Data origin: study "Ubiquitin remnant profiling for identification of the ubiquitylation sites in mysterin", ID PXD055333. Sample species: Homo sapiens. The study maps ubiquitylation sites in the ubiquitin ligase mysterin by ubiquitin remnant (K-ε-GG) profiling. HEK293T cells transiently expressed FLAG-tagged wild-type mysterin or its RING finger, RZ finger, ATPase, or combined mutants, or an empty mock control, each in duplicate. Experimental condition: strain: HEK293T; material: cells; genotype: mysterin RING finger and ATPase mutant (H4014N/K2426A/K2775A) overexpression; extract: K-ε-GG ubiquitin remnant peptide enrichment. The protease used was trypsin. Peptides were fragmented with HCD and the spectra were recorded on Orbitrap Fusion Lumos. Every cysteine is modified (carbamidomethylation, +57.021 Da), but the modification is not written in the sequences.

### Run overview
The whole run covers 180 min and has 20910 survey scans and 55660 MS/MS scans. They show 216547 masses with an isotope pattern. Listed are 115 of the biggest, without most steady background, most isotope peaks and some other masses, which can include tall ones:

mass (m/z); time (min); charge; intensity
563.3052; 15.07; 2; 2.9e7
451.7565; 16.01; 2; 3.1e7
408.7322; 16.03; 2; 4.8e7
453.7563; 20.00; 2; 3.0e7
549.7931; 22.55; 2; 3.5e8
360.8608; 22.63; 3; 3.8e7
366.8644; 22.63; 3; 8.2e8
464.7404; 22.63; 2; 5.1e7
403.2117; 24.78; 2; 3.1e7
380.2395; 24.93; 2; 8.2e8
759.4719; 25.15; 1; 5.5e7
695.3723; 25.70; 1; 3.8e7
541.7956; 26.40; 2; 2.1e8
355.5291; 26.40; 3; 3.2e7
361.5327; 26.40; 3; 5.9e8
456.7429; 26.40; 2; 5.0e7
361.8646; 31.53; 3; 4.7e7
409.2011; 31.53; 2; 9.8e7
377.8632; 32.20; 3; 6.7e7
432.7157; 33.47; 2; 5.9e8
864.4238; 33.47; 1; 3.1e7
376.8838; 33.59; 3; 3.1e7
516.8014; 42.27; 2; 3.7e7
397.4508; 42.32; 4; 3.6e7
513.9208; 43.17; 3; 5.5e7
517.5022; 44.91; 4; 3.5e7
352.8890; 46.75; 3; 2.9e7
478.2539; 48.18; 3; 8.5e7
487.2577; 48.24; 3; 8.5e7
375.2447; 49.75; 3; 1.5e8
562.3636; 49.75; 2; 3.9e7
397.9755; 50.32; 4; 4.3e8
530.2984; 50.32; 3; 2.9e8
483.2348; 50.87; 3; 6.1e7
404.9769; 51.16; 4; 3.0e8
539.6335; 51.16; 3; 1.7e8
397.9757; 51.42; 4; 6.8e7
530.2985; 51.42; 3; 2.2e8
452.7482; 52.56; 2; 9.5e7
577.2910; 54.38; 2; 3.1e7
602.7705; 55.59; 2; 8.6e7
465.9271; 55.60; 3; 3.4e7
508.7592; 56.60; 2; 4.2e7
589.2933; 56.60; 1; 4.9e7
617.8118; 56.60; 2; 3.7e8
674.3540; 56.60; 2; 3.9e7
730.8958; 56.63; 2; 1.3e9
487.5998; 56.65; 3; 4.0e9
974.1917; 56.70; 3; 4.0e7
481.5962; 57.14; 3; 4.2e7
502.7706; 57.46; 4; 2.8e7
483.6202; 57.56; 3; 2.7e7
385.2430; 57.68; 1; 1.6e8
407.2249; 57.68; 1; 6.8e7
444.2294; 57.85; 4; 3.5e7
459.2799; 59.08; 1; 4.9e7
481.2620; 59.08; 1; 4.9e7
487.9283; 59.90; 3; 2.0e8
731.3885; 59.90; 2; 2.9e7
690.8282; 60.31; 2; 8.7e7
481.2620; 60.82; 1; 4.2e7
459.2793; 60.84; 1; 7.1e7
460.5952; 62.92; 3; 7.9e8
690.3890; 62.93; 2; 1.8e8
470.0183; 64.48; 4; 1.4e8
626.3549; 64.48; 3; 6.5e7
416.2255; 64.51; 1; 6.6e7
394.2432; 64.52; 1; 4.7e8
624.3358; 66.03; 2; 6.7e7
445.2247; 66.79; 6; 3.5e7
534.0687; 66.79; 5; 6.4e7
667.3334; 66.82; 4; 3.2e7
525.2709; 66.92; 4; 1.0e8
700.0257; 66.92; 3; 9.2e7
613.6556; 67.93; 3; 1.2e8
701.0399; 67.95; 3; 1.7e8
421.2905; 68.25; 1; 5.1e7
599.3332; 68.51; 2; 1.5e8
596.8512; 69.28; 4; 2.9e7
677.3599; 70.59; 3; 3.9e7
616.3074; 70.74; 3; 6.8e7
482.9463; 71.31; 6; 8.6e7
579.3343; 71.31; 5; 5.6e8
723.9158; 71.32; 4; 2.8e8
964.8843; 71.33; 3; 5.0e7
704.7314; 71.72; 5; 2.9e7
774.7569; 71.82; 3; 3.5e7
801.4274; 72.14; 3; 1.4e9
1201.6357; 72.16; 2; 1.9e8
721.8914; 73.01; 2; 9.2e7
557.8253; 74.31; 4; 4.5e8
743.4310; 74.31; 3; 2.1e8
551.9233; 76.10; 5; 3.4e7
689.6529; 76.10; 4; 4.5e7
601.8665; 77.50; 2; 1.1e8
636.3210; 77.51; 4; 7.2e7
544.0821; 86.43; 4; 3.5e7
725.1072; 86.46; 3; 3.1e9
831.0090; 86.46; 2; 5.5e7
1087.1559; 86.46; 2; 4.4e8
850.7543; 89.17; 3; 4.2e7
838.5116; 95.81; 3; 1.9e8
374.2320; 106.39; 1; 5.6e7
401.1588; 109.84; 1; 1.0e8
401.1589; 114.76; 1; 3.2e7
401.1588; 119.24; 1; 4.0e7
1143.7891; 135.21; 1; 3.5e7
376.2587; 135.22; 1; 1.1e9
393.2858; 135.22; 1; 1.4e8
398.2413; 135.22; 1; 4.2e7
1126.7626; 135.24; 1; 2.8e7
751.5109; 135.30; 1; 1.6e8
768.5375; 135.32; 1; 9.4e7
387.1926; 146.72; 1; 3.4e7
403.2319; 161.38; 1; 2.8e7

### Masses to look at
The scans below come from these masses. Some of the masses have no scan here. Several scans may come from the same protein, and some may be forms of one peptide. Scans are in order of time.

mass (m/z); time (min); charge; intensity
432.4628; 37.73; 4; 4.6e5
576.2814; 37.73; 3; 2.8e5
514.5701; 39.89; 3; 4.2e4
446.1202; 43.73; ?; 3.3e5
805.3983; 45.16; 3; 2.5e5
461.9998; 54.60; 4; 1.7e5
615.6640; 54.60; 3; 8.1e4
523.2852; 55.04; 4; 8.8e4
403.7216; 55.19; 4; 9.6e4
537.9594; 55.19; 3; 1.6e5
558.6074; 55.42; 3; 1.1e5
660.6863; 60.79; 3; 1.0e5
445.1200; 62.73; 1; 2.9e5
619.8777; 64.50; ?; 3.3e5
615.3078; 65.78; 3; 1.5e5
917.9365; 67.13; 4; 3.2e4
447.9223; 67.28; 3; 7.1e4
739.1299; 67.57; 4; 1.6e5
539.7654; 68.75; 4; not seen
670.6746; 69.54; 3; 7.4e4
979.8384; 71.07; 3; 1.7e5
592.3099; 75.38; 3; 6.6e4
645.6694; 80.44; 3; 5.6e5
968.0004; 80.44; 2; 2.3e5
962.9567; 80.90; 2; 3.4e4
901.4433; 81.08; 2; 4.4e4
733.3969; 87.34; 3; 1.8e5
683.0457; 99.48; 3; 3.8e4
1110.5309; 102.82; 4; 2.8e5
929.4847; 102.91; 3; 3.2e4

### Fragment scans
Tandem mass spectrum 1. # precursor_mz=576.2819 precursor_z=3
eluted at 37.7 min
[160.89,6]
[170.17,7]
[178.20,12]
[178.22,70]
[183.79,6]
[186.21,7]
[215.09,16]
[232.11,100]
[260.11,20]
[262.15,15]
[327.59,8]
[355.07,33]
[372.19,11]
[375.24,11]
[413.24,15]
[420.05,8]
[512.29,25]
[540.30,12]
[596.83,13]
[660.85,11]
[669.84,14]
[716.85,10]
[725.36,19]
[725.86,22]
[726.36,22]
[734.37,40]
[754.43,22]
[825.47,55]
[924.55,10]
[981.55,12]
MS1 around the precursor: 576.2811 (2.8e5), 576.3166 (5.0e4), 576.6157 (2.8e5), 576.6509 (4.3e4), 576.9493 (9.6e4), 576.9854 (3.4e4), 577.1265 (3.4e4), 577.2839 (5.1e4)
Assignment: CVEENNGVAK[+114.0429]HISR
Chance of being right: 0.99
Source protein: Neutral amino acid transporter B(0) (SLC1A5, Q15758)
Peaks accounted for:
[160.89,6] unassigned
[170.17,7] unassigned
[178.20,12] unassigned
[178.22,70] unassigned
[183.79,6] unassigned
[186.21,7] unassigned
[215.09,16] unassigned
[232.11,100] a2+
[260.11,20] b2+
[262.15,15] y2+
[327.59,8] unassigned
[355.07,33] unassigned
[372.19,11] unassigned
[375.24,11] y3+
[413.24,15] y6++
[420.05,8] unassigned
[512.29,25] y4+
[540.30,12] unassigned
[596.83,13] unassigned
[660.85,11] y11-H2O++
[669.84,14] y11++
[716.85,10] unassigned
[725.36,19] y12-H2O++
[725.86,22] y12-NH3++
[726.36,22] y12-NH3++ M+1
[734.37,40] y12++
[754.43,22] y5+
[825.47,55] y6+
[924.55,10] y7+
[981.55,12] y8+

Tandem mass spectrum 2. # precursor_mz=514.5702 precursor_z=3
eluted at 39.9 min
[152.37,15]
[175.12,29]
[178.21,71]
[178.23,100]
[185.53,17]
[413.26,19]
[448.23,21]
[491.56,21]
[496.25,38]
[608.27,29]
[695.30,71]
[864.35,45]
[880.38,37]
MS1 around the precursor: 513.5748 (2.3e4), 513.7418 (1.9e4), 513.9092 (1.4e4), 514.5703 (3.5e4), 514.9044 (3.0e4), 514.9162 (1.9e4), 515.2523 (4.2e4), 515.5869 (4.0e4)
Assignment: K[+114.0429]GSQFGQSCCLR
Chance of being right: 0.90
Source protein: Bifunctional glutamate/proline--tRNA ligase (EPRS1, P07814)
Peaks accounted for:
[152.37,15] unassigned
[175.12,29] y1+
[178.21,71] unassigned
[178.23,100] unassigned
[185.53,17] unassigned
[413.26,19] unassigned
[448.23,21] unassigned
[491.56,21] unassigned
[496.25,38] unassigned
[608.27,29] y4+
[695.30,71] y5+
[864.35,45] unassigned
[880.38,37] y7+

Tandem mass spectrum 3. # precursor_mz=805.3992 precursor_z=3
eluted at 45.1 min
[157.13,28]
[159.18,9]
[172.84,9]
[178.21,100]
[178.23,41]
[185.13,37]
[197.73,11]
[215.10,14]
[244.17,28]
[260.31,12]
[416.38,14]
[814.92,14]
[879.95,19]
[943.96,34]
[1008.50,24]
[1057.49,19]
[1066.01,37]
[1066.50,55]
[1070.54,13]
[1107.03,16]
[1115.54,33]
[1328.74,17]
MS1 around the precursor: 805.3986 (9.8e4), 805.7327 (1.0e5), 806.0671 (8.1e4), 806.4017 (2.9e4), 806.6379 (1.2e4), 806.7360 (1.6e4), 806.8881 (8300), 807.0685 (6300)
Assignment: LAVDEEENADNNTK[+114.0429]ANVTKPK
Chance of being right: 0.50
Other contenders: LAVDEEENADNNTKANVTK[+114.0429]PK (prob. 0.40)
The fragments leave the site open.
Source protein: Transferrin receptor protein 1 (TFRC, P02786)
Peaks accounted for (top candidate):
[157.13,28] a2+
[159.18,9] unassigned
[172.84,9] unassigned
[178.21,100] unassigned
[178.23,41] unassigned
[185.13,37] b2+
[197.73,11] unassigned
[215.10,14] int(VD)
[244.17,28] y2+
[260.31,12] unassigned
[416.38,14] unassigned
[814.92,14] y14++
[879.95,19] unassigned
[943.96,34] y16++
[1008.50,24] y17++
[1057.49,19] y18-NH3++
[1066.01,37] y18++
[1066.50,55] y18++ M+1
[1070.54,13] unassigned
[1107.03,16] y19-NH3++
[1115.54,33] y19++
[1328.74,17] y11+

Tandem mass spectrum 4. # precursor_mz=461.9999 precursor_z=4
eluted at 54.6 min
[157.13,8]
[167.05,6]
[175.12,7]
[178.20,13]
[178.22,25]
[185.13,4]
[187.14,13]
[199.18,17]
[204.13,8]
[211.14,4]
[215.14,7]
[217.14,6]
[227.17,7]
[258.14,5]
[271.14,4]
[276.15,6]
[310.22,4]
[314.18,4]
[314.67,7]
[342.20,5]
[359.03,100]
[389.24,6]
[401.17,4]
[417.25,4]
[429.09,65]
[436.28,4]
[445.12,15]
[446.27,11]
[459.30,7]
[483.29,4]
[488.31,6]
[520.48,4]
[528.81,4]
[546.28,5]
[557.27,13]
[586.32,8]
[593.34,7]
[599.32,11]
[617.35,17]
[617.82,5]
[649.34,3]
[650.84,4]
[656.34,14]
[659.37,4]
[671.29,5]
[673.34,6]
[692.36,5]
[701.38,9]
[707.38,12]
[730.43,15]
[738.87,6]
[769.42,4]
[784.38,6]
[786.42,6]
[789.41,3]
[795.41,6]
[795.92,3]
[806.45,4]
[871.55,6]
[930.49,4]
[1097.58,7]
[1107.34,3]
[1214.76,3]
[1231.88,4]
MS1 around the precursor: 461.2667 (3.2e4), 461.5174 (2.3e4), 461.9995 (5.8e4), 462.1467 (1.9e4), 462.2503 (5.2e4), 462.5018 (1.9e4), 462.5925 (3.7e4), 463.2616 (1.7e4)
Assignment: AALLNQHYQVNFK[+114.0429]GK
Chance of being right: 0.85
Source protein: Bifunctional glutamate/proline--tRNA ligase (EPRS1, P07814)
Peaks accounted for:
[157.13,8] unassigned
[167.05,6] unassigned
[175.12,7] unassigned
[178.20,13] unassigned
[178.22,25] unassigned
[185.13,4] unassigned
[187.14,13] unassigned
[199.18,17] unassigned
[204.13,8] y2+
[211.14,4] unassigned
[215.14,7] unassigned
[217.14,6] unassigned
[227.17,7] unassigned
[258.14,5] unassigned
[271.14,4] unassigned
[276.15,6] unassigned
[310.22,4] unassigned
[314.18,4] unassigned
[314.67,7] unassigned
[342.20,5] unassigned
[359.03,100] unassigned
[389.24,6] unassigned
[401.17,4] unassigned
[417.25,4] unassigned
[429.09,65] unassigned
[436.28,4] unassigned
[445.12,15] unassigned
[446.27,11] y3+
[459.30,7] unassigned
[483.29,4] b5+
[488.31,6] unassigned
[520.48,4] unassigned
[528.81,4] unassigned
[546.28,5] unassigned
[557.27,13] unassigned
[586.32,8] unassigned
[593.34,7] y4+
[599.32,11] unassigned
[617.35,17] unassigned
[617.82,5] y9++
[649.34,3] unassigned
[650.84,4] unassigned
[656.34,14] unassigned
[659.37,4] unassigned
[671.29,5] unassigned
[673.34,6] y10-NH3++
[692.36,5] unassigned
[701.38,9] unassigned
[707.38,12] y5+
[730.43,15] unassigned
[738.87,6] y11++
[769.42,4] unassigned
[784.38,6] unassigned
[786.42,6] unassigned
[789.41,3] unassigned
[795.41,6] y12++
[795.92,3] unassigned
[806.45,4] y6+
[871.55,6] unassigned
[930.49,4] unassigned
[1097.58,7] y8+
[1107.34,3] unassigned
[1214.76,3] unassigned
[1231.88,4] unassigned

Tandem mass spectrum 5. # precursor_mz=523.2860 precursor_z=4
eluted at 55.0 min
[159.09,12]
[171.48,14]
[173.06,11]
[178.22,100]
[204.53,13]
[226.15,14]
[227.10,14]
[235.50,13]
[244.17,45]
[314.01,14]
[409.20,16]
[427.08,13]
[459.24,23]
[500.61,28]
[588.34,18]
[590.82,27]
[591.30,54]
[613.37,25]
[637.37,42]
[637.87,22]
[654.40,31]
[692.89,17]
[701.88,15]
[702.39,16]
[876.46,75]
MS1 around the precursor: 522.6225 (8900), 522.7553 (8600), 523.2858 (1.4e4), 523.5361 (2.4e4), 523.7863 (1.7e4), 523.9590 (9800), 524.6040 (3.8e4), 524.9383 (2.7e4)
Assignment: HPK[+114.0429]NPEVGLKPVWYSPK
Chance of being right: 0.90
Source protein: Bifunctional glutamate/proline--tRNA ligase (EPRS1, P07814)
Peaks accounted for:
[159.09,12] imm(W)
[171.48,14] unassigned
[173.06,11] unassigned
[178.22,100] unassigned
[204.53,13] unassigned
[226.15,14] y2-H2O+
[227.10,14] unassigned
[235.50,13] unassigned
[244.17,45] y2+
[314.01,14] unassigned
[409.20,16] b6++
[427.08,13] unassigned
[459.24,23] b3-H2O+
[500.61,28] y13+++
[588.34,18] unassigned
[590.82,27] unassigned
[591.30,54] b4+
[613.37,25] unassigned
[637.37,42] y11++
[637.87,22] unassigned
[654.40,31] unassigned
[692.89,17] y12-H2O++
[701.88,15] y12++
[702.39,16] unassigned
[876.46,75] y7+

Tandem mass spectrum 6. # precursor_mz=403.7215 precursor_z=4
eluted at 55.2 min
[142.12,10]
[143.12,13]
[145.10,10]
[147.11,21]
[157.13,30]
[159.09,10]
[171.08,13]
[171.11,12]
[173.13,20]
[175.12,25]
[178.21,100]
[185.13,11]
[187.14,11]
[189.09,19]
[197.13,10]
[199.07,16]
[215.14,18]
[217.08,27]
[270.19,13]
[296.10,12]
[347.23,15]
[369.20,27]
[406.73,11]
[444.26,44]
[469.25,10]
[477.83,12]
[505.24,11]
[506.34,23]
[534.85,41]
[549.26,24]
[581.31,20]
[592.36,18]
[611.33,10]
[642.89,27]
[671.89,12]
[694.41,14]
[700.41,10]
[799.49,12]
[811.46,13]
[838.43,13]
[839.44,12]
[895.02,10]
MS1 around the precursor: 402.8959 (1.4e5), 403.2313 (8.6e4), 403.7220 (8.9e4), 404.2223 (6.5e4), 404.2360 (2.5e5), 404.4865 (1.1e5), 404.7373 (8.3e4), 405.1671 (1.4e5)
Assignment: ALELNM[+15.9949]LSLK[+114.0429]GHR
Chance of being right: 0.90
Source protein: Phosphoserine aminotransferase (PSAT1, Q9Y617)
Peaks accounted for:
[142.12,10] unassigned
[143.12,13] unassigned
[145.10,10] unassigned
[147.11,21] unassigned
[157.13,30] a2+
[159.09,10] unassigned
[171.08,13] unassigned
[171.11,12] unassigned
[173.13,20] unassigned
[175.12,25] y1+
[178.21,100] unassigned
[185.13,11] b2+
[187.14,11] unassigned
[189.09,19] unassigned
[197.13,10] unassigned
[199.07,16] unassigned
[215.14,18] unassigned
[217.08,27] unassigned
[270.19,13] unassigned
[296.10,12] unassigned
[347.23,15] unassigned
[369.20,27] y3+
[406.73,11] unassigned
[444.26,44] unassigned
[469.25,10] unassigned
[477.83,12] unassigned
[505.24,11] unassigned
[506.34,23] unassigned
[534.85,41] unassigned
[549.26,24] unassigned
[581.31,20] unassigned
[592.36,18] unassigned
[611.33,10] y4+
[642.89,27] unassigned
[671.89,12] unassigned
[694.41,14] unassigned
[700.41,10] unassigned
[799.49,12] unassigned
[811.46,13] y6+
[838.43,13] unassigned
[839.44,12] unassigned
[895.02,10] unassigned

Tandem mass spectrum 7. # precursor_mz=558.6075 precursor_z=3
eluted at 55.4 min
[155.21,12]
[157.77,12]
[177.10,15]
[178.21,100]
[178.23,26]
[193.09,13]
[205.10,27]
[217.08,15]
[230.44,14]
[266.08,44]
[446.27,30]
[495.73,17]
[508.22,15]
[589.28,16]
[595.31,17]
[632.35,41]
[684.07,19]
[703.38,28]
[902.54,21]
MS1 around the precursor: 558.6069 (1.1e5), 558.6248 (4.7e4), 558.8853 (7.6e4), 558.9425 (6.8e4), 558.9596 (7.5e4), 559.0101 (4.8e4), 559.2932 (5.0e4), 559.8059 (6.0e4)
Assignment: FGELLNHVQQK[+114.0429]CS
Chance of being right: 0.90
Source protein: Glutamine and serine-rich protein 1 (QSER1, Q2KHR3)
Peaks accounted for:
[155.21,12] unassigned
[157.77,12] unassigned
[177.10,15] a2+
[178.21,100] unassigned
[178.23,26] unassigned
[193.09,13] unassigned
[205.10,27] b2+
[217.08,15] unassigned
[230.44,14] unassigned
[266.08,44] y2+
[446.27,30] unassigned
[495.73,17] unassigned
[508.22,15] y3+
[589.28,16] unassigned
[595.31,17] unassigned
[632.35,41] unassigned
[684.07,19] unassigned
[703.38,28] unassigned
[902.54,21] unassigned

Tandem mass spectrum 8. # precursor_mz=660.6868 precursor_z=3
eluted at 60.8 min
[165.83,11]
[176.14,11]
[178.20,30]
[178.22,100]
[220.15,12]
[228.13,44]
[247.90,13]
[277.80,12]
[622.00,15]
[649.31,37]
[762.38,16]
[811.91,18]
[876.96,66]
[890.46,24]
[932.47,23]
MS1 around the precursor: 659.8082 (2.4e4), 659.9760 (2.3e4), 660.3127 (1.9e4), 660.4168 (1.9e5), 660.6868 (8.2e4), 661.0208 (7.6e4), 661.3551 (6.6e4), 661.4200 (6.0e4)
Assignment: VQLQEHLK[+114.0429]QLSNLCR
Chance of being right: 0.90
Source protein: Metaxin-3 (MTX3, Q5HYI7)
Peaks accounted for:
[165.83,11] unassigned
[176.14,11] unassigned
[178.20,30] unassigned
[178.22,100] unassigned
[220.15,12] unassigned
[228.13,44] b2+
[247.90,13] unassigned
[277.80,12] unassigned
[622.00,15] unassigned
[649.31,37] y5+
[762.38,16] y6+
[811.91,18] y12-NH3++
[876.96,66] y13++
[890.46,24] y7+
[932.47,23] y14-NH3++

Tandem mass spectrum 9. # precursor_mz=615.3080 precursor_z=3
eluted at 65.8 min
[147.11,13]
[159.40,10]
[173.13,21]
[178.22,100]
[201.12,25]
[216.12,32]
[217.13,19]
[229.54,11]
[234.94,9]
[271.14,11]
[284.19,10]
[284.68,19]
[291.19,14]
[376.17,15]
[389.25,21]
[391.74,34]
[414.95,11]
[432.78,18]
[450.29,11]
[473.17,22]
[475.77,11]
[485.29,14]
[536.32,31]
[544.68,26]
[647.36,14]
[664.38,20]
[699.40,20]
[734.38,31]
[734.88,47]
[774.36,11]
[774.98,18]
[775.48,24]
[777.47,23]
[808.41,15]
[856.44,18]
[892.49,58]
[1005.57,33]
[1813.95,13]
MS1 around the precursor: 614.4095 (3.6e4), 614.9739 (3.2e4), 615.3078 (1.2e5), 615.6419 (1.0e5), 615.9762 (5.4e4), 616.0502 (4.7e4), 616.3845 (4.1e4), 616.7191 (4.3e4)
Assignment: LSSTDDGYIDLQFK[+114.0429]K
Chance of being right: 0.98
Source protein: Transmembrane protein 230 (TMEM230, Q96A57)
Peaks accounted for:
[147.11,13] y1+
[159.40,10] unassigned
[173.13,21] a2+
[178.22,100] unassigned
[201.12,25] b2+
[216.12,32] unassigned
[217.13,19] unassigned
[229.54,11] unassigned
[234.94,9] unassigned
[271.14,11] unassigned
[284.19,10] unassigned
[284.68,19] unassigned
[291.19,14] unassigned
[376.17,15] unassigned
[389.25,21] y2+
[391.74,34] unassigned
[414.95,11] unassigned
[432.78,18] unassigned
[450.29,11] unassigned
[473.17,22] unassigned
[475.77,11] unassigned
[485.29,14] unassigned
[536.32,31] y3+
[544.68,26] unassigned
[647.36,14] unassigned
[664.38,20] y4+
[699.40,20] unassigned
[734.38,31] unassigned
[734.88,47] unassigned
[774.36,11] unassigned
[774.98,18] unassigned
[775.48,24] unassigned
[777.47,23] unassigned
[808.41,15] unassigned
[856.44,18] unassigned
[892.49,58] y6+
[1005.57,33] y7+
[1813.95,13] unassigned

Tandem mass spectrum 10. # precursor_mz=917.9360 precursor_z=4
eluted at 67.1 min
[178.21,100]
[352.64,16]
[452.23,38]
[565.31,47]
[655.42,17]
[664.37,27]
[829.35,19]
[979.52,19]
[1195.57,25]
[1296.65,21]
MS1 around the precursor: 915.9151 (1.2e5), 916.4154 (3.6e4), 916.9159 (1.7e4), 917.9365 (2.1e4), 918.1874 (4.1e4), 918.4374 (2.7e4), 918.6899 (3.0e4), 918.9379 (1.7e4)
Assignment: NETSAPFK[+114.0429]ERPTPSLNNNCTTSEDSLVLYNR
Chance of being right: 0.60
Source protein: Bifunctional glutamate/proline--tRNA ligase (EPRS1, P07814), if the peptide is right
Peaks accounted for:
[178.21,100] unassigned
[352.64,16] unassigned
[452.23,38] y3+
[565.31,47] y4+
[655.42,17] unassigned
[664.37,27] y5+
[829.35,19] unassigned
[979.52,19] y8+
[1195.57,25] unassigned
[1296.65,21] y11+

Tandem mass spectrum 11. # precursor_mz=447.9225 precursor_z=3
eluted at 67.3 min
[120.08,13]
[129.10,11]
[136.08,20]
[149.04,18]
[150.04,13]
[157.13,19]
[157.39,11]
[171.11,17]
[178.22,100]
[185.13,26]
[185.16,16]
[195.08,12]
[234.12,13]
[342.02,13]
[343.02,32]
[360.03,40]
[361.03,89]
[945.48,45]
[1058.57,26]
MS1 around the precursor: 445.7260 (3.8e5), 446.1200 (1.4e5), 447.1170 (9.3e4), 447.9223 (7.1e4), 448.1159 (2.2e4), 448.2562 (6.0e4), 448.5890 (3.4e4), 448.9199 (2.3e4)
Assignment: LAVLSSSLTHWK
Chance of being right: 0.90
Source protein: Ragulator complex protein LAMTOR1 (LAMTOR1, Q6IAA8)
Peaks accounted for:
[120.08,13] unassigned
[129.10,11] y1-H2O+
[136.08,20] unassigned
[149.04,18] unassigned
[150.04,13] unassigned
[157.13,19] a2+
[157.39,11] unassigned
[171.11,17] unassigned
[178.22,100] unassigned
[185.13,26] b2+
[185.16,16] unassigned
[195.08,12] unassigned
[234.12,13] unassigned
[342.02,13] unassigned
[343.02,32] unassigned
[360.03,40] unassigned
[361.03,89] unassigned
[945.48,45] y8+
[1058.57,26] y9+

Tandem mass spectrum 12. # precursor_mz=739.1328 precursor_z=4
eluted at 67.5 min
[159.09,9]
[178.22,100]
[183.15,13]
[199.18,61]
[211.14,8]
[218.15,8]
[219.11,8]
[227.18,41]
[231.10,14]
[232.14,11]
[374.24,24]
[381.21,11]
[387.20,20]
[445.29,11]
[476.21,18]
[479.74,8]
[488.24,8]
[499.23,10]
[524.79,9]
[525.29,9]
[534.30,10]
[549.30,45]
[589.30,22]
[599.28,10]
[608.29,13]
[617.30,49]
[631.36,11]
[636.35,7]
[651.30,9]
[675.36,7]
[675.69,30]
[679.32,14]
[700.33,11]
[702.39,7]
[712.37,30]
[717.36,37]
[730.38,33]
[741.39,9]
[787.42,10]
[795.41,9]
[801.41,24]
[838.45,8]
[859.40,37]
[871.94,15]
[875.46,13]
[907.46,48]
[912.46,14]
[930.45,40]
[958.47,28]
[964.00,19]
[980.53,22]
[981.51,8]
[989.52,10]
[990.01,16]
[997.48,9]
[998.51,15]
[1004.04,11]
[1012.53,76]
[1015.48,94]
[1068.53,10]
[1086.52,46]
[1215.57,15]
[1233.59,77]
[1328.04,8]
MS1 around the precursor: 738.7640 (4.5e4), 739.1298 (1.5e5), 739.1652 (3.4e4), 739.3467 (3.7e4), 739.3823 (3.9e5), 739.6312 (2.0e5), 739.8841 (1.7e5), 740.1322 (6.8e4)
Assignment: SGK[+114.0429]TELAEPIAIRPTSETVM[+15.9949]YPAYAK
Chance of being right: 0.99
Source protein: Bifunctional glutamate/proline--tRNA ligase (EPRS1, P07814)
Peaks accounted for:
[159.09,9] unassigned
[178.22,100] unassigned
[183.15,13] int(PI-CO)
[199.18,61] unassigned
[211.14,8] int(PI)
[218.15,8] y2+
[219.11,8] unassigned
[227.18,41] unassigned
[231.10,14] int(TE)
[232.14,11] unassigned
[374.24,24] unassigned
[381.21,11] y3+
[387.20,20] b3+
[445.29,11] unassigned
[476.21,18] unassigned
[479.74,8] y8++
[488.24,8] b4+
[499.23,10] unassigned
[524.79,9] unassigned
[525.29,9] unassigned
[534.30,10] unassigned
[549.30,45] y5+
[589.30,22] a5+
[599.28,10] b5-H2O+
[608.29,13] unassigned
[617.30,49] b5+
[631.36,11] unassigned
[636.35,7] unassigned
[651.30,9] unassigned
[675.36,7] y18+++
[675.69,30] unassigned
[679.32,14] unassigned
[700.33,11] unassigned
[702.39,7] unassigned
[712.37,30] y6+
[717.36,37] unassigned
[730.38,33] b6+
[741.39,9] unassigned
[787.42,10] unassigned
[795.41,9] unassigned
[801.41,24] b7+
[838.45,8] unassigned
[859.40,37] y7+
[871.94,15] y15++
[875.46,13] y16-CH4SO++
[907.46,48] y16++
[912.46,14] b8-H2O+
[930.45,40] b8+
[958.47,28] y8+
[964.00,19] y17++
[980.53,22] y18-CH4SO++
[981.51,8] unassigned
[989.52,10] b18-H2O++
[990.01,16] b18-NH3++
[997.48,9] unassigned
[998.51,15] b18++
[1004.04,11] y18-NH3++
[1012.53,76] y18++
[1015.48,94] unassigned
[1068.53,10] y19-NH3++
[1086.52,46] unassigned
[1215.57,15] unassigned
[1233.59,77] unassigned
[1328.04,8] unassigned

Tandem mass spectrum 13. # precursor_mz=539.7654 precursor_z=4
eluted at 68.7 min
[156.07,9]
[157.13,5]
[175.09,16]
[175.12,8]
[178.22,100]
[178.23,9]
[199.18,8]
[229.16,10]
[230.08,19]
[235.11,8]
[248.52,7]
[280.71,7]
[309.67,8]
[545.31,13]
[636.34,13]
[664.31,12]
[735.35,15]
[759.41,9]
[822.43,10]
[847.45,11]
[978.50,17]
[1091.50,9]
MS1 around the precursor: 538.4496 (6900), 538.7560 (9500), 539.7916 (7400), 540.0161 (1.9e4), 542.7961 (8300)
Assignment: FWDFELVKDENSTQK[+114.0429]R
Chance of being right: 0.90
Source protein: WD repeat-containing protein 3 (WDR3, Q9UNX4)
Peaks accounted for:
[156.07,9] unassigned
[157.13,5] unassigned
[175.09,16] unassigned
[175.12,8] y1+
[178.22,100] unassigned
[178.23,9] unassigned
[199.18,8] unassigned
[229.16,10] unassigned
[230.08,19] unassigned
[235.11,8] unassigned
[248.52,7] unassigned
[280.71,7] unassigned
[309.67,8] unassigned
[545.31,13] y3+
[636.34,13] unassigned
[664.31,12] unassigned
[735.35,15] unassigned
[759.41,9] unassigned
[822.43,10] unassigned
[847.45,11] y6+
[978.50,17] unassigned
[1091.50,9] y8+

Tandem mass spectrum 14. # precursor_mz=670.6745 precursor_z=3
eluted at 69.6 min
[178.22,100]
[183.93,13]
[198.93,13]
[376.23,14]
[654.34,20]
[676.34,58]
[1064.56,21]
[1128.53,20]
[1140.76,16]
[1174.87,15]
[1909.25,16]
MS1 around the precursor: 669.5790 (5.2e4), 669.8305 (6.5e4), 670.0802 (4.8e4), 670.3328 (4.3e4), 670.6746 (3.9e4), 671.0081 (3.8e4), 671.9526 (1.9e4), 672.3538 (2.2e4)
Assignment: GM[+15.9949]TVEGLK[+114.0429]QFIAAQGSSR
Chance of being right: 0.60
Source protein: Bifunctional glutamate/proline--tRNA ligase (EPRS1, P07814), if the peptide is right
Peaks accounted for:
[178.22,100] unassigned
[183.93,13] unassigned
[198.93,13] unassigned
[376.23,14] unassigned
[654.34,20] unassigned
[676.34,58] y7+
[1064.56,21] y10+
[1128.53,20] unassigned
[1140.76,16] unassigned
[1174.87,15] unassigned
[1909.25,16] unassigned

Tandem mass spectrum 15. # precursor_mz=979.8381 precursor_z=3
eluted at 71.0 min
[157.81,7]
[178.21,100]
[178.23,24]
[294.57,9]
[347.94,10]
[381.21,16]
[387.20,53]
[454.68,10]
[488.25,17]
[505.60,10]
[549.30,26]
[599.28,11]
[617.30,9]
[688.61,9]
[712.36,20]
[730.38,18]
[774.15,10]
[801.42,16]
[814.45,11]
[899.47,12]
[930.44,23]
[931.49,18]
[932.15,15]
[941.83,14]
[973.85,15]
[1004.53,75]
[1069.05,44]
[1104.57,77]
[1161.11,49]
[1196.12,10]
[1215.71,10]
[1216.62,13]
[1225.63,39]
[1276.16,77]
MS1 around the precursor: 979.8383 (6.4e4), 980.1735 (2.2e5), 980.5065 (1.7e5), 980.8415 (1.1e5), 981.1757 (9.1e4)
Against scan 12, the neutral mass is about 16.01 Da lighter. The peaks in common include that scan's b4+, b5+, b6+, b7+, b8+, y3+, y5+ and y6+. Shifted by that mass, divided by the ion's charge: that scan's y16++ to 899.47, y18++ to 1004.53.
Assignment: SGK[+114.0429]TELAEPIAIRPTSETVMYPAYAK
Chance of being right: 0.90
Source protein: Bifunctional glutamate/proline--tRNA ligase (EPRS1, P07814)
Peaks accounted for:
[157.81,7] unassigned
[178.21,100] unassigned
[178.23,24] unassigned
[294.57,9] unassigned
[347.94,10] unassigned
[381.21,16] y3+
[387.20,53] b3+
[454.68,10] unassigned
[488.25,17] b4+
[505.60,10] unassigned
[549.30,26] y5+
[599.28,11] b5-H2O+
[617.30,9] b5+
[688.61,9] unassigned
[712.36,20] y6+
[730.38,18] b6+
[774.15,10] unassigned
[801.42,16] b7+
[814.45,11] unassigned
[899.47,12] y16++
[930.44,23] b8+
[931.49,18] unassigned
[932.15,15] unassigned
[941.83,14] unassigned
[973.85,15] unassigned
[1004.53,75] y18++
[1069.05,44] y19++
[1104.57,77] y20++
[1161.11,49] y21++
[1196.12,10] unassigned
[1215.71,10] unassigned
[1216.62,13] unassigned
[1225.63,39] y22++
[1276.16,77] y23++

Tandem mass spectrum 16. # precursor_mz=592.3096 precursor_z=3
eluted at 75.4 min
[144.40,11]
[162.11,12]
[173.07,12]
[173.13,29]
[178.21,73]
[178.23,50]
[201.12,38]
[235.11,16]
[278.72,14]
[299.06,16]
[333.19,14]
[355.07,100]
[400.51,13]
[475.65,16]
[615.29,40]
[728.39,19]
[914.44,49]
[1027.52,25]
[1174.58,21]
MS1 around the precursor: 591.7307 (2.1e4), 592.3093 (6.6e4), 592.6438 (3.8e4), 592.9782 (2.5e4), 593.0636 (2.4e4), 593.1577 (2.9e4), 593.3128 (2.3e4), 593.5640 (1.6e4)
Assignment: ISSAK[+114.0429]FLGELYNYR
Chance of being right: 0.90
Source protein: Regulator of nonsense transcripts 2 (UPF2, Q9HAU5)
Peaks accounted for:
[144.40,11] unassigned
[162.11,12] unassigned
[173.07,12] unassigned
[173.13,29] a2+
[178.21,73] unassigned
[178.23,50] unassigned
[201.12,38] b2+
[235.11,16] unassigned
[278.72,14] unassigned
[299.06,16] unassigned
[333.19,14] unassigned
[355.07,100] unassigned
[400.51,13] unassigned
[475.65,16] unassigned
[615.29,40] y4+
[728.39,19] unassigned
[914.44,49] y7+
[1027.52,25] y8+
[1174.58,21] y9+

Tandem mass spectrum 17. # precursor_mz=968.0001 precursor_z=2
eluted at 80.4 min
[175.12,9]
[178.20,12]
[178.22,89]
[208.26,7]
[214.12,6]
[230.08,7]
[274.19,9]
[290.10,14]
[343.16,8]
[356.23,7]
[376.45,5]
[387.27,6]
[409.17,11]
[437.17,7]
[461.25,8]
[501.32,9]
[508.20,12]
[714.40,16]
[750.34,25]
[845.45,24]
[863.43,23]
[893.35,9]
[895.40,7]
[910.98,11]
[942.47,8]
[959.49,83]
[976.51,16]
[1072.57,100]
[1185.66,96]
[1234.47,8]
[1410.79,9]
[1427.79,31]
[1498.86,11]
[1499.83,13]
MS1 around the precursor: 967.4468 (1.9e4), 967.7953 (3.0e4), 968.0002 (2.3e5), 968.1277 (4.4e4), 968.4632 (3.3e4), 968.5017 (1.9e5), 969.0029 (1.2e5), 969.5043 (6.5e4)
Assignment: SSDFAK[+114.0429]IINNTENLVR
Chance of being right: 0.99
Source protein: Phosphoserine aminotransferase (PSAT1, Q9Y617)
Peaks accounted for:
[175.12,9] y1+
[178.20,12] unassigned
[178.22,89] unassigned
[208.26,7] unassigned
[214.12,6] unassigned
[230.08,7] unassigned
[274.19,9] y2+
[290.10,14] b3+
[343.16,8] unassigned
[356.23,7] int(K[+114.0429]I)
[376.45,5] unassigned
[387.27,6] y3+
[409.17,11] a4+
[437.17,7] b4+
[461.25,8] int(FAK[+114.0429])
[501.32,9] y4+
[508.20,12] b5+
[714.40,16] y11++
[750.34,25] b6+
[845.45,24] y7+
[863.43,23] b7+
[893.35,9] unassigned
[895.40,7] unassigned
[910.98,11] unassigned
[942.47,8] y8-NH3+
[959.49,83] y8+
[976.51,16] b8+
[1072.57,100] y9+
[1185.66,96] y10+
[1234.47,8] unassigned
[1410.79,9] unassigned
[1427.79,31] y11+
[1498.86,11] unassigned
[1499.83,13] unassigned

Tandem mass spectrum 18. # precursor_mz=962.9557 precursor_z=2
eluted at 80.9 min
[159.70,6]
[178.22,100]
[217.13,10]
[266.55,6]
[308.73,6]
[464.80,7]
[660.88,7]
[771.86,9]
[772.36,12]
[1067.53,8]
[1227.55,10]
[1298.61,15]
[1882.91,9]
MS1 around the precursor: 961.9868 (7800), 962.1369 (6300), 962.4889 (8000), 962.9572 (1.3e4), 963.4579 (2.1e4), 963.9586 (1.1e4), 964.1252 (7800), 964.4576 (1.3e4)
Assignment: [-17.0265]-QGLTPFACAMTFK[+114.0429]NNK
Chance of being right: 0.85
Source protein: Rabankyrin-5 (ANKFY1, Q9P2R3)
Peaks accounted for:
[159.70,6] unassigned
[178.22,100] unassigned
[217.13,10] unassigned
[266.55,6] unassigned
[308.73,6] unassigned
[464.80,7] unassigned
[660.88,7] unassigned
[771.86,9] y12++
[772.36,12] y12++ M+1
[1067.53,8] y8+
[1227.55,10] y9+
[1298.61,15] y10+
[1882.91,9] unassigned

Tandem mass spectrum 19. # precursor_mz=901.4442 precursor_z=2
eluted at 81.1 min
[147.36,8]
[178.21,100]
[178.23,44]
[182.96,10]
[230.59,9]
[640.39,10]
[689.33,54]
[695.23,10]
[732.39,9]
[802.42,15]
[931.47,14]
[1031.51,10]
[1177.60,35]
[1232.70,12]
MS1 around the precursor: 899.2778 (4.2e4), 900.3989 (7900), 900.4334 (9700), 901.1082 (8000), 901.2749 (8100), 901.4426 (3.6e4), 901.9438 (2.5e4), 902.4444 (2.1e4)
Assignment: [-17.0265]-QDVGK[+114.0429]FVELPGAEMGK
Chance of being right: 0.90
Source protein: Bifunctional glutamate/proline--tRNA ligase (EPRS1, P07814)
Peaks accounted for:
[147.36,8] unassigned
[178.21,100] unassigned
[178.23,44] unassigned
[182.96,10] unassigned
[230.59,9] unassigned
[640.39,10] unassigned
[689.33,54] y7+
[695.23,10] unassigned
[732.39,9] unassigned
[802.42,15] y8+
[931.47,14] y9+
[1031.51,10] unassigned
[1177.60,35] y11+
[1232.70,12] unassigned

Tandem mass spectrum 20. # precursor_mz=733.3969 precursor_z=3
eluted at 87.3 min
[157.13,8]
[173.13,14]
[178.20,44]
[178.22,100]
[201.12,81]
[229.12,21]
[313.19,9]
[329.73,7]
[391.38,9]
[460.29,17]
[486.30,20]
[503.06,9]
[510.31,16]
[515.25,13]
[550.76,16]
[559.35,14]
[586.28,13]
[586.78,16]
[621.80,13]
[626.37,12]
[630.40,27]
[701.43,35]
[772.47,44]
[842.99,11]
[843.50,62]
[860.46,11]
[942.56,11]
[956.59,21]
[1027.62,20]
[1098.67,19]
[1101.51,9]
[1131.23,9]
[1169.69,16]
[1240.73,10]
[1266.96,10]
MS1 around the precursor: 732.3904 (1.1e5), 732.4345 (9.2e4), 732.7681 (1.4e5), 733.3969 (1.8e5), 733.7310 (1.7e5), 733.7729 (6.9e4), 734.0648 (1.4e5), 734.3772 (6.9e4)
Assignment: DIGEGNLSTAAAAALAAAAVK[+114.0429]AK
Chance of being right: 0.98
Source protein: SWI/SNF complex subunit SMARCC2 (SMARCC2, Q8TAQ2)
Peaks accounted for:
[157.13,8] unassigned
[173.13,14] unassigned
[178.20,44] unassigned
[178.22,100] unassigned
[201.12,81] a2+
[229.12,21] b2+
[313.19,9] int(AAAV)
[329.73,7] unassigned
[391.38,9] unassigned
[460.29,17] y3+
[486.30,20] unassigned
[503.06,9] unassigned
[510.31,16] unassigned
[515.25,13] unassigned
[550.76,16] unassigned
[559.35,14] y4+
[586.28,13] unassigned
[586.78,16] unassigned
[621.80,13] unassigned
[626.37,12] unassigned
[630.40,27] y5+
[701.43,35] y6+
[772.47,44] y7+
[842.99,11] unassigned
[843.50,62] y8+
[860.46,11] unassigned
[942.56,11] unassigned
[956.59,21] y9+
[1027.62,20] y10+
[1098.67,19] y11+
[1101.51,9] unassigned
[1131.23,9] unassigned
[1169.69,16] y12+
[1240.73,10] y13+
[1266.96,10] unassigned

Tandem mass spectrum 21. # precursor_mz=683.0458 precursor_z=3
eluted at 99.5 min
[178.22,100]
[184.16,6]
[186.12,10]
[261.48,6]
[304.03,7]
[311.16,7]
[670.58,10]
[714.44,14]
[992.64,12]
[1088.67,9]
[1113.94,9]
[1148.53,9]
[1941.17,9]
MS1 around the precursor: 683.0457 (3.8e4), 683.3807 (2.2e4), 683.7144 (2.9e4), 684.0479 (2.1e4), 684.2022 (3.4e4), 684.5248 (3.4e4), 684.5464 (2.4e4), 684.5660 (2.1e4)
Assignment: NVDGFSPK[+114.0429]PVTLLASLFK
Chance of being right: 0.55
Source protein: CCA tRNA nucleotidyltransferase 1, mitochondrial (TRNT1, Q96Q11), if the peptide is right
Peaks accounted for:
[178.22,100] unassigned
[184.16,6] unassigned
[186.12,10] a2+
[261.48,6] unassigned
[304.03,7] unassigned
[311.16,7] unassigned
[670.58,10] unassigned
[714.44,14] y12++
[992.64,12] unassigned
[1088.67,9] y10+
[1113.94,9] unassigned
[1148.53,9] unassigned
[1941.17,9] unassigned

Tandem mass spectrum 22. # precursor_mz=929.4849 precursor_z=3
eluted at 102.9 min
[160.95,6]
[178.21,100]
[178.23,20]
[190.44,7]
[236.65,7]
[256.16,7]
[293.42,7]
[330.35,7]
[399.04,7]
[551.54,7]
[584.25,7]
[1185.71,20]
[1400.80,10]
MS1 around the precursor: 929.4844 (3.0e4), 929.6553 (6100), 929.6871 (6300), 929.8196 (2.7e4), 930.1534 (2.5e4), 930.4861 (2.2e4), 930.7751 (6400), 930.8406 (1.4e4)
Assignment: GDVPILTTEDDMVSQPAK[+114.0429]ILNFLR
Chance of being right: 0.60
Source protein: Metaxin-3 (MTX3, Q5HYI7), if the peptide is right
Peaks accounted for:
[160.95,6] unassigned
[178.21,100] unassigned
[178.23,20] unassigned
[190.44,7] unassigned
[236.65,7] unassigned
[256.16,7] unassigned
[293.42,7] unassigned
[330.35,7] unassigned
[399.04,7] unassigned
[551.54,7] unassigned
[584.25,7] unassigned
[1185.71,20] y9+
[1400.80,10] y11+

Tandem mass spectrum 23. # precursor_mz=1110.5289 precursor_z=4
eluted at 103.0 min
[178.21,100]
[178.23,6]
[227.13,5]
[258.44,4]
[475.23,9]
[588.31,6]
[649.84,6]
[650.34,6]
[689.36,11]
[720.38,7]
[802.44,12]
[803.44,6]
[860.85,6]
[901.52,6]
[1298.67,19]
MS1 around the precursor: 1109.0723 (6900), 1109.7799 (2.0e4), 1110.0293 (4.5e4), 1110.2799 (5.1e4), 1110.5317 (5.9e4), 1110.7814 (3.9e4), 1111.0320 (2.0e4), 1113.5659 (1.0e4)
Assignment: LCYVALDFENEM[+15.9949]ATAASSSSLEK[+114.0429]SYELPDGQVITIGNER at M+1
Chance of being right: 0.55
Source protein: Actin, alpha cardiac muscle 1 (ACTC1, P68032) (or a close relative), if the peptide is right
Peaks accounted for:
[178.21,100] unassigned
[178.23,6] unassigned
[227.13,5] unassigned
[258.44,4] unassigned
[475.23,9] y4+
[588.31,6] y5+
[649.84,6] y12++
[650.34,6] y12++ M+1
[689.36,11] y6+
[720.38,7] b6+
[802.44,12] y7+
[803.44,6] unassigned
[860.85,6] unassigned
[901.52,6] y8+
[1298.67,19] y12+

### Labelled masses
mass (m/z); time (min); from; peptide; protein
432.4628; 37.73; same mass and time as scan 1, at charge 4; CVEENNGVAK[+114.0429]HISR; SLC1A5
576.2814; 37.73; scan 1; CVEENNGVAK[+114.0429]HISR; SLC1A5
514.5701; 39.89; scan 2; K[+114.0429]GSQFGQSCCLR; EPRS1
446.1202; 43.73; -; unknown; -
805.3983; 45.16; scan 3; LAVDEEENADNNTK[+114.0429]ANVTKPK (site uncertain); TFRC
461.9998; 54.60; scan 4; AALLNQHYQVNFK[+114.0429]GK; EPRS1
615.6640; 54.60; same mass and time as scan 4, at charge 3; AALLNQHYQVNFK[+114.0429]GK; EPRS1
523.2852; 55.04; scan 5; HPK[+114.0429]NPEVGLKPVWYSPK; EPRS1
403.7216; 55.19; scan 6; ALELNM[+15.9949]LSLK[+114.0429]GHR; PSAT1
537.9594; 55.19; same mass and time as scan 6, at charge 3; ALELNM[+15.9949]LSLK[+114.0429]GHR; PSAT1
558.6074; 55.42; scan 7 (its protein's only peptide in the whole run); FGELLNHVQQK[+114.0429]CS; QSER1 (rests on one peptide)
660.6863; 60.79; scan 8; VQLQEHLK[+114.0429]QLSNLCR; MTX3
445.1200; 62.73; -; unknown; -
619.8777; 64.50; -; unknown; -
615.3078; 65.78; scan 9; LSSTDDGYIDLQFK[+114.0429]K; TMEM230
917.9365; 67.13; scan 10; NETSAPFK[+114.0429]ERPTPSLNNNCTTSEDSLVLYNR (uncertain); EPRS1, if the peptide is right
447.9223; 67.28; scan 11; LAVLSSSLTHWK; LAMTOR1
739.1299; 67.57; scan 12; SGK[+114.0429]TELAEPIAIRPTSETVM[+15.9949]YPAYAK; EPRS1
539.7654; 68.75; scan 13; FWDFELVKDENSTQK[+114.0429]R; WDR3
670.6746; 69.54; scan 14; GM[+15.9949]TVEGLK[+114.0429]QFIAAQGSSR (uncertain); EPRS1, if the peptide is right
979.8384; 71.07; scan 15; SGK[+114.0429]TELAEPIAIRPTSETVMYPAYAK; EPRS1
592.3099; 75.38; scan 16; ISSAK[+114.0429]FLGELYNYR; UPF2
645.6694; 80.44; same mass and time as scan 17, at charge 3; SSDFAK[+114.0429]IINNTENLVR; PSAT1
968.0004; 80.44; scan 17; SSDFAK[+114.0429]IINNTENLVR; PSAT1
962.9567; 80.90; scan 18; [-17.0265]-QGLTPFACAMTFK[+114.0429]NNK; ANKFY1
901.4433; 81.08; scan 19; [-17.0265]-QDVGK[+114.0429]FVELPGAEMGK; EPRS1
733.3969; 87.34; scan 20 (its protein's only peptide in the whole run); DIGEGNLSTAAAAALAAAAVK[+114.0429]AK; SMARCC2 (rests on one peptide)
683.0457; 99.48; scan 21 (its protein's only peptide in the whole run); NVDGFSPK[+114.0429]PVTLLASLFK (uncertain); TRNT1, if the peptide is right (rests on one peptide)
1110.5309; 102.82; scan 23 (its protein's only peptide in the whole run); LCYVALDFENEM[+15.9949]ATAASSSSLEK[+114.0429]SYELPDGQVITIGNER at M+1 (uncertain); ACTC1 (or a close relative), if the peptide is right (rests on one peptide)
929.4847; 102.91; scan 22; GDVPILTTEDDMVSQPAK[+114.0429]ILNFLR (uncertain); MTX3, if the peptide is right

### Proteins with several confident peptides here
- Scans 2, 4, 5, 12, 15 and 19: 5 peptides of Bifunctional glutamate/proline--tRNA ligase (EPRS1, P07814). These scans cover residues 182-197, 217-231, 328-339, 533-549 and 1107-1132 of its 1512 residues. Scans 10 and 14 may belong here too.
- Scans 6 and 17: 2 peptides of Phosphoserine aminotransferase (PSAT1, Q9Y617). These scans cover residues 46-61 and 324-336 of its 370 residues.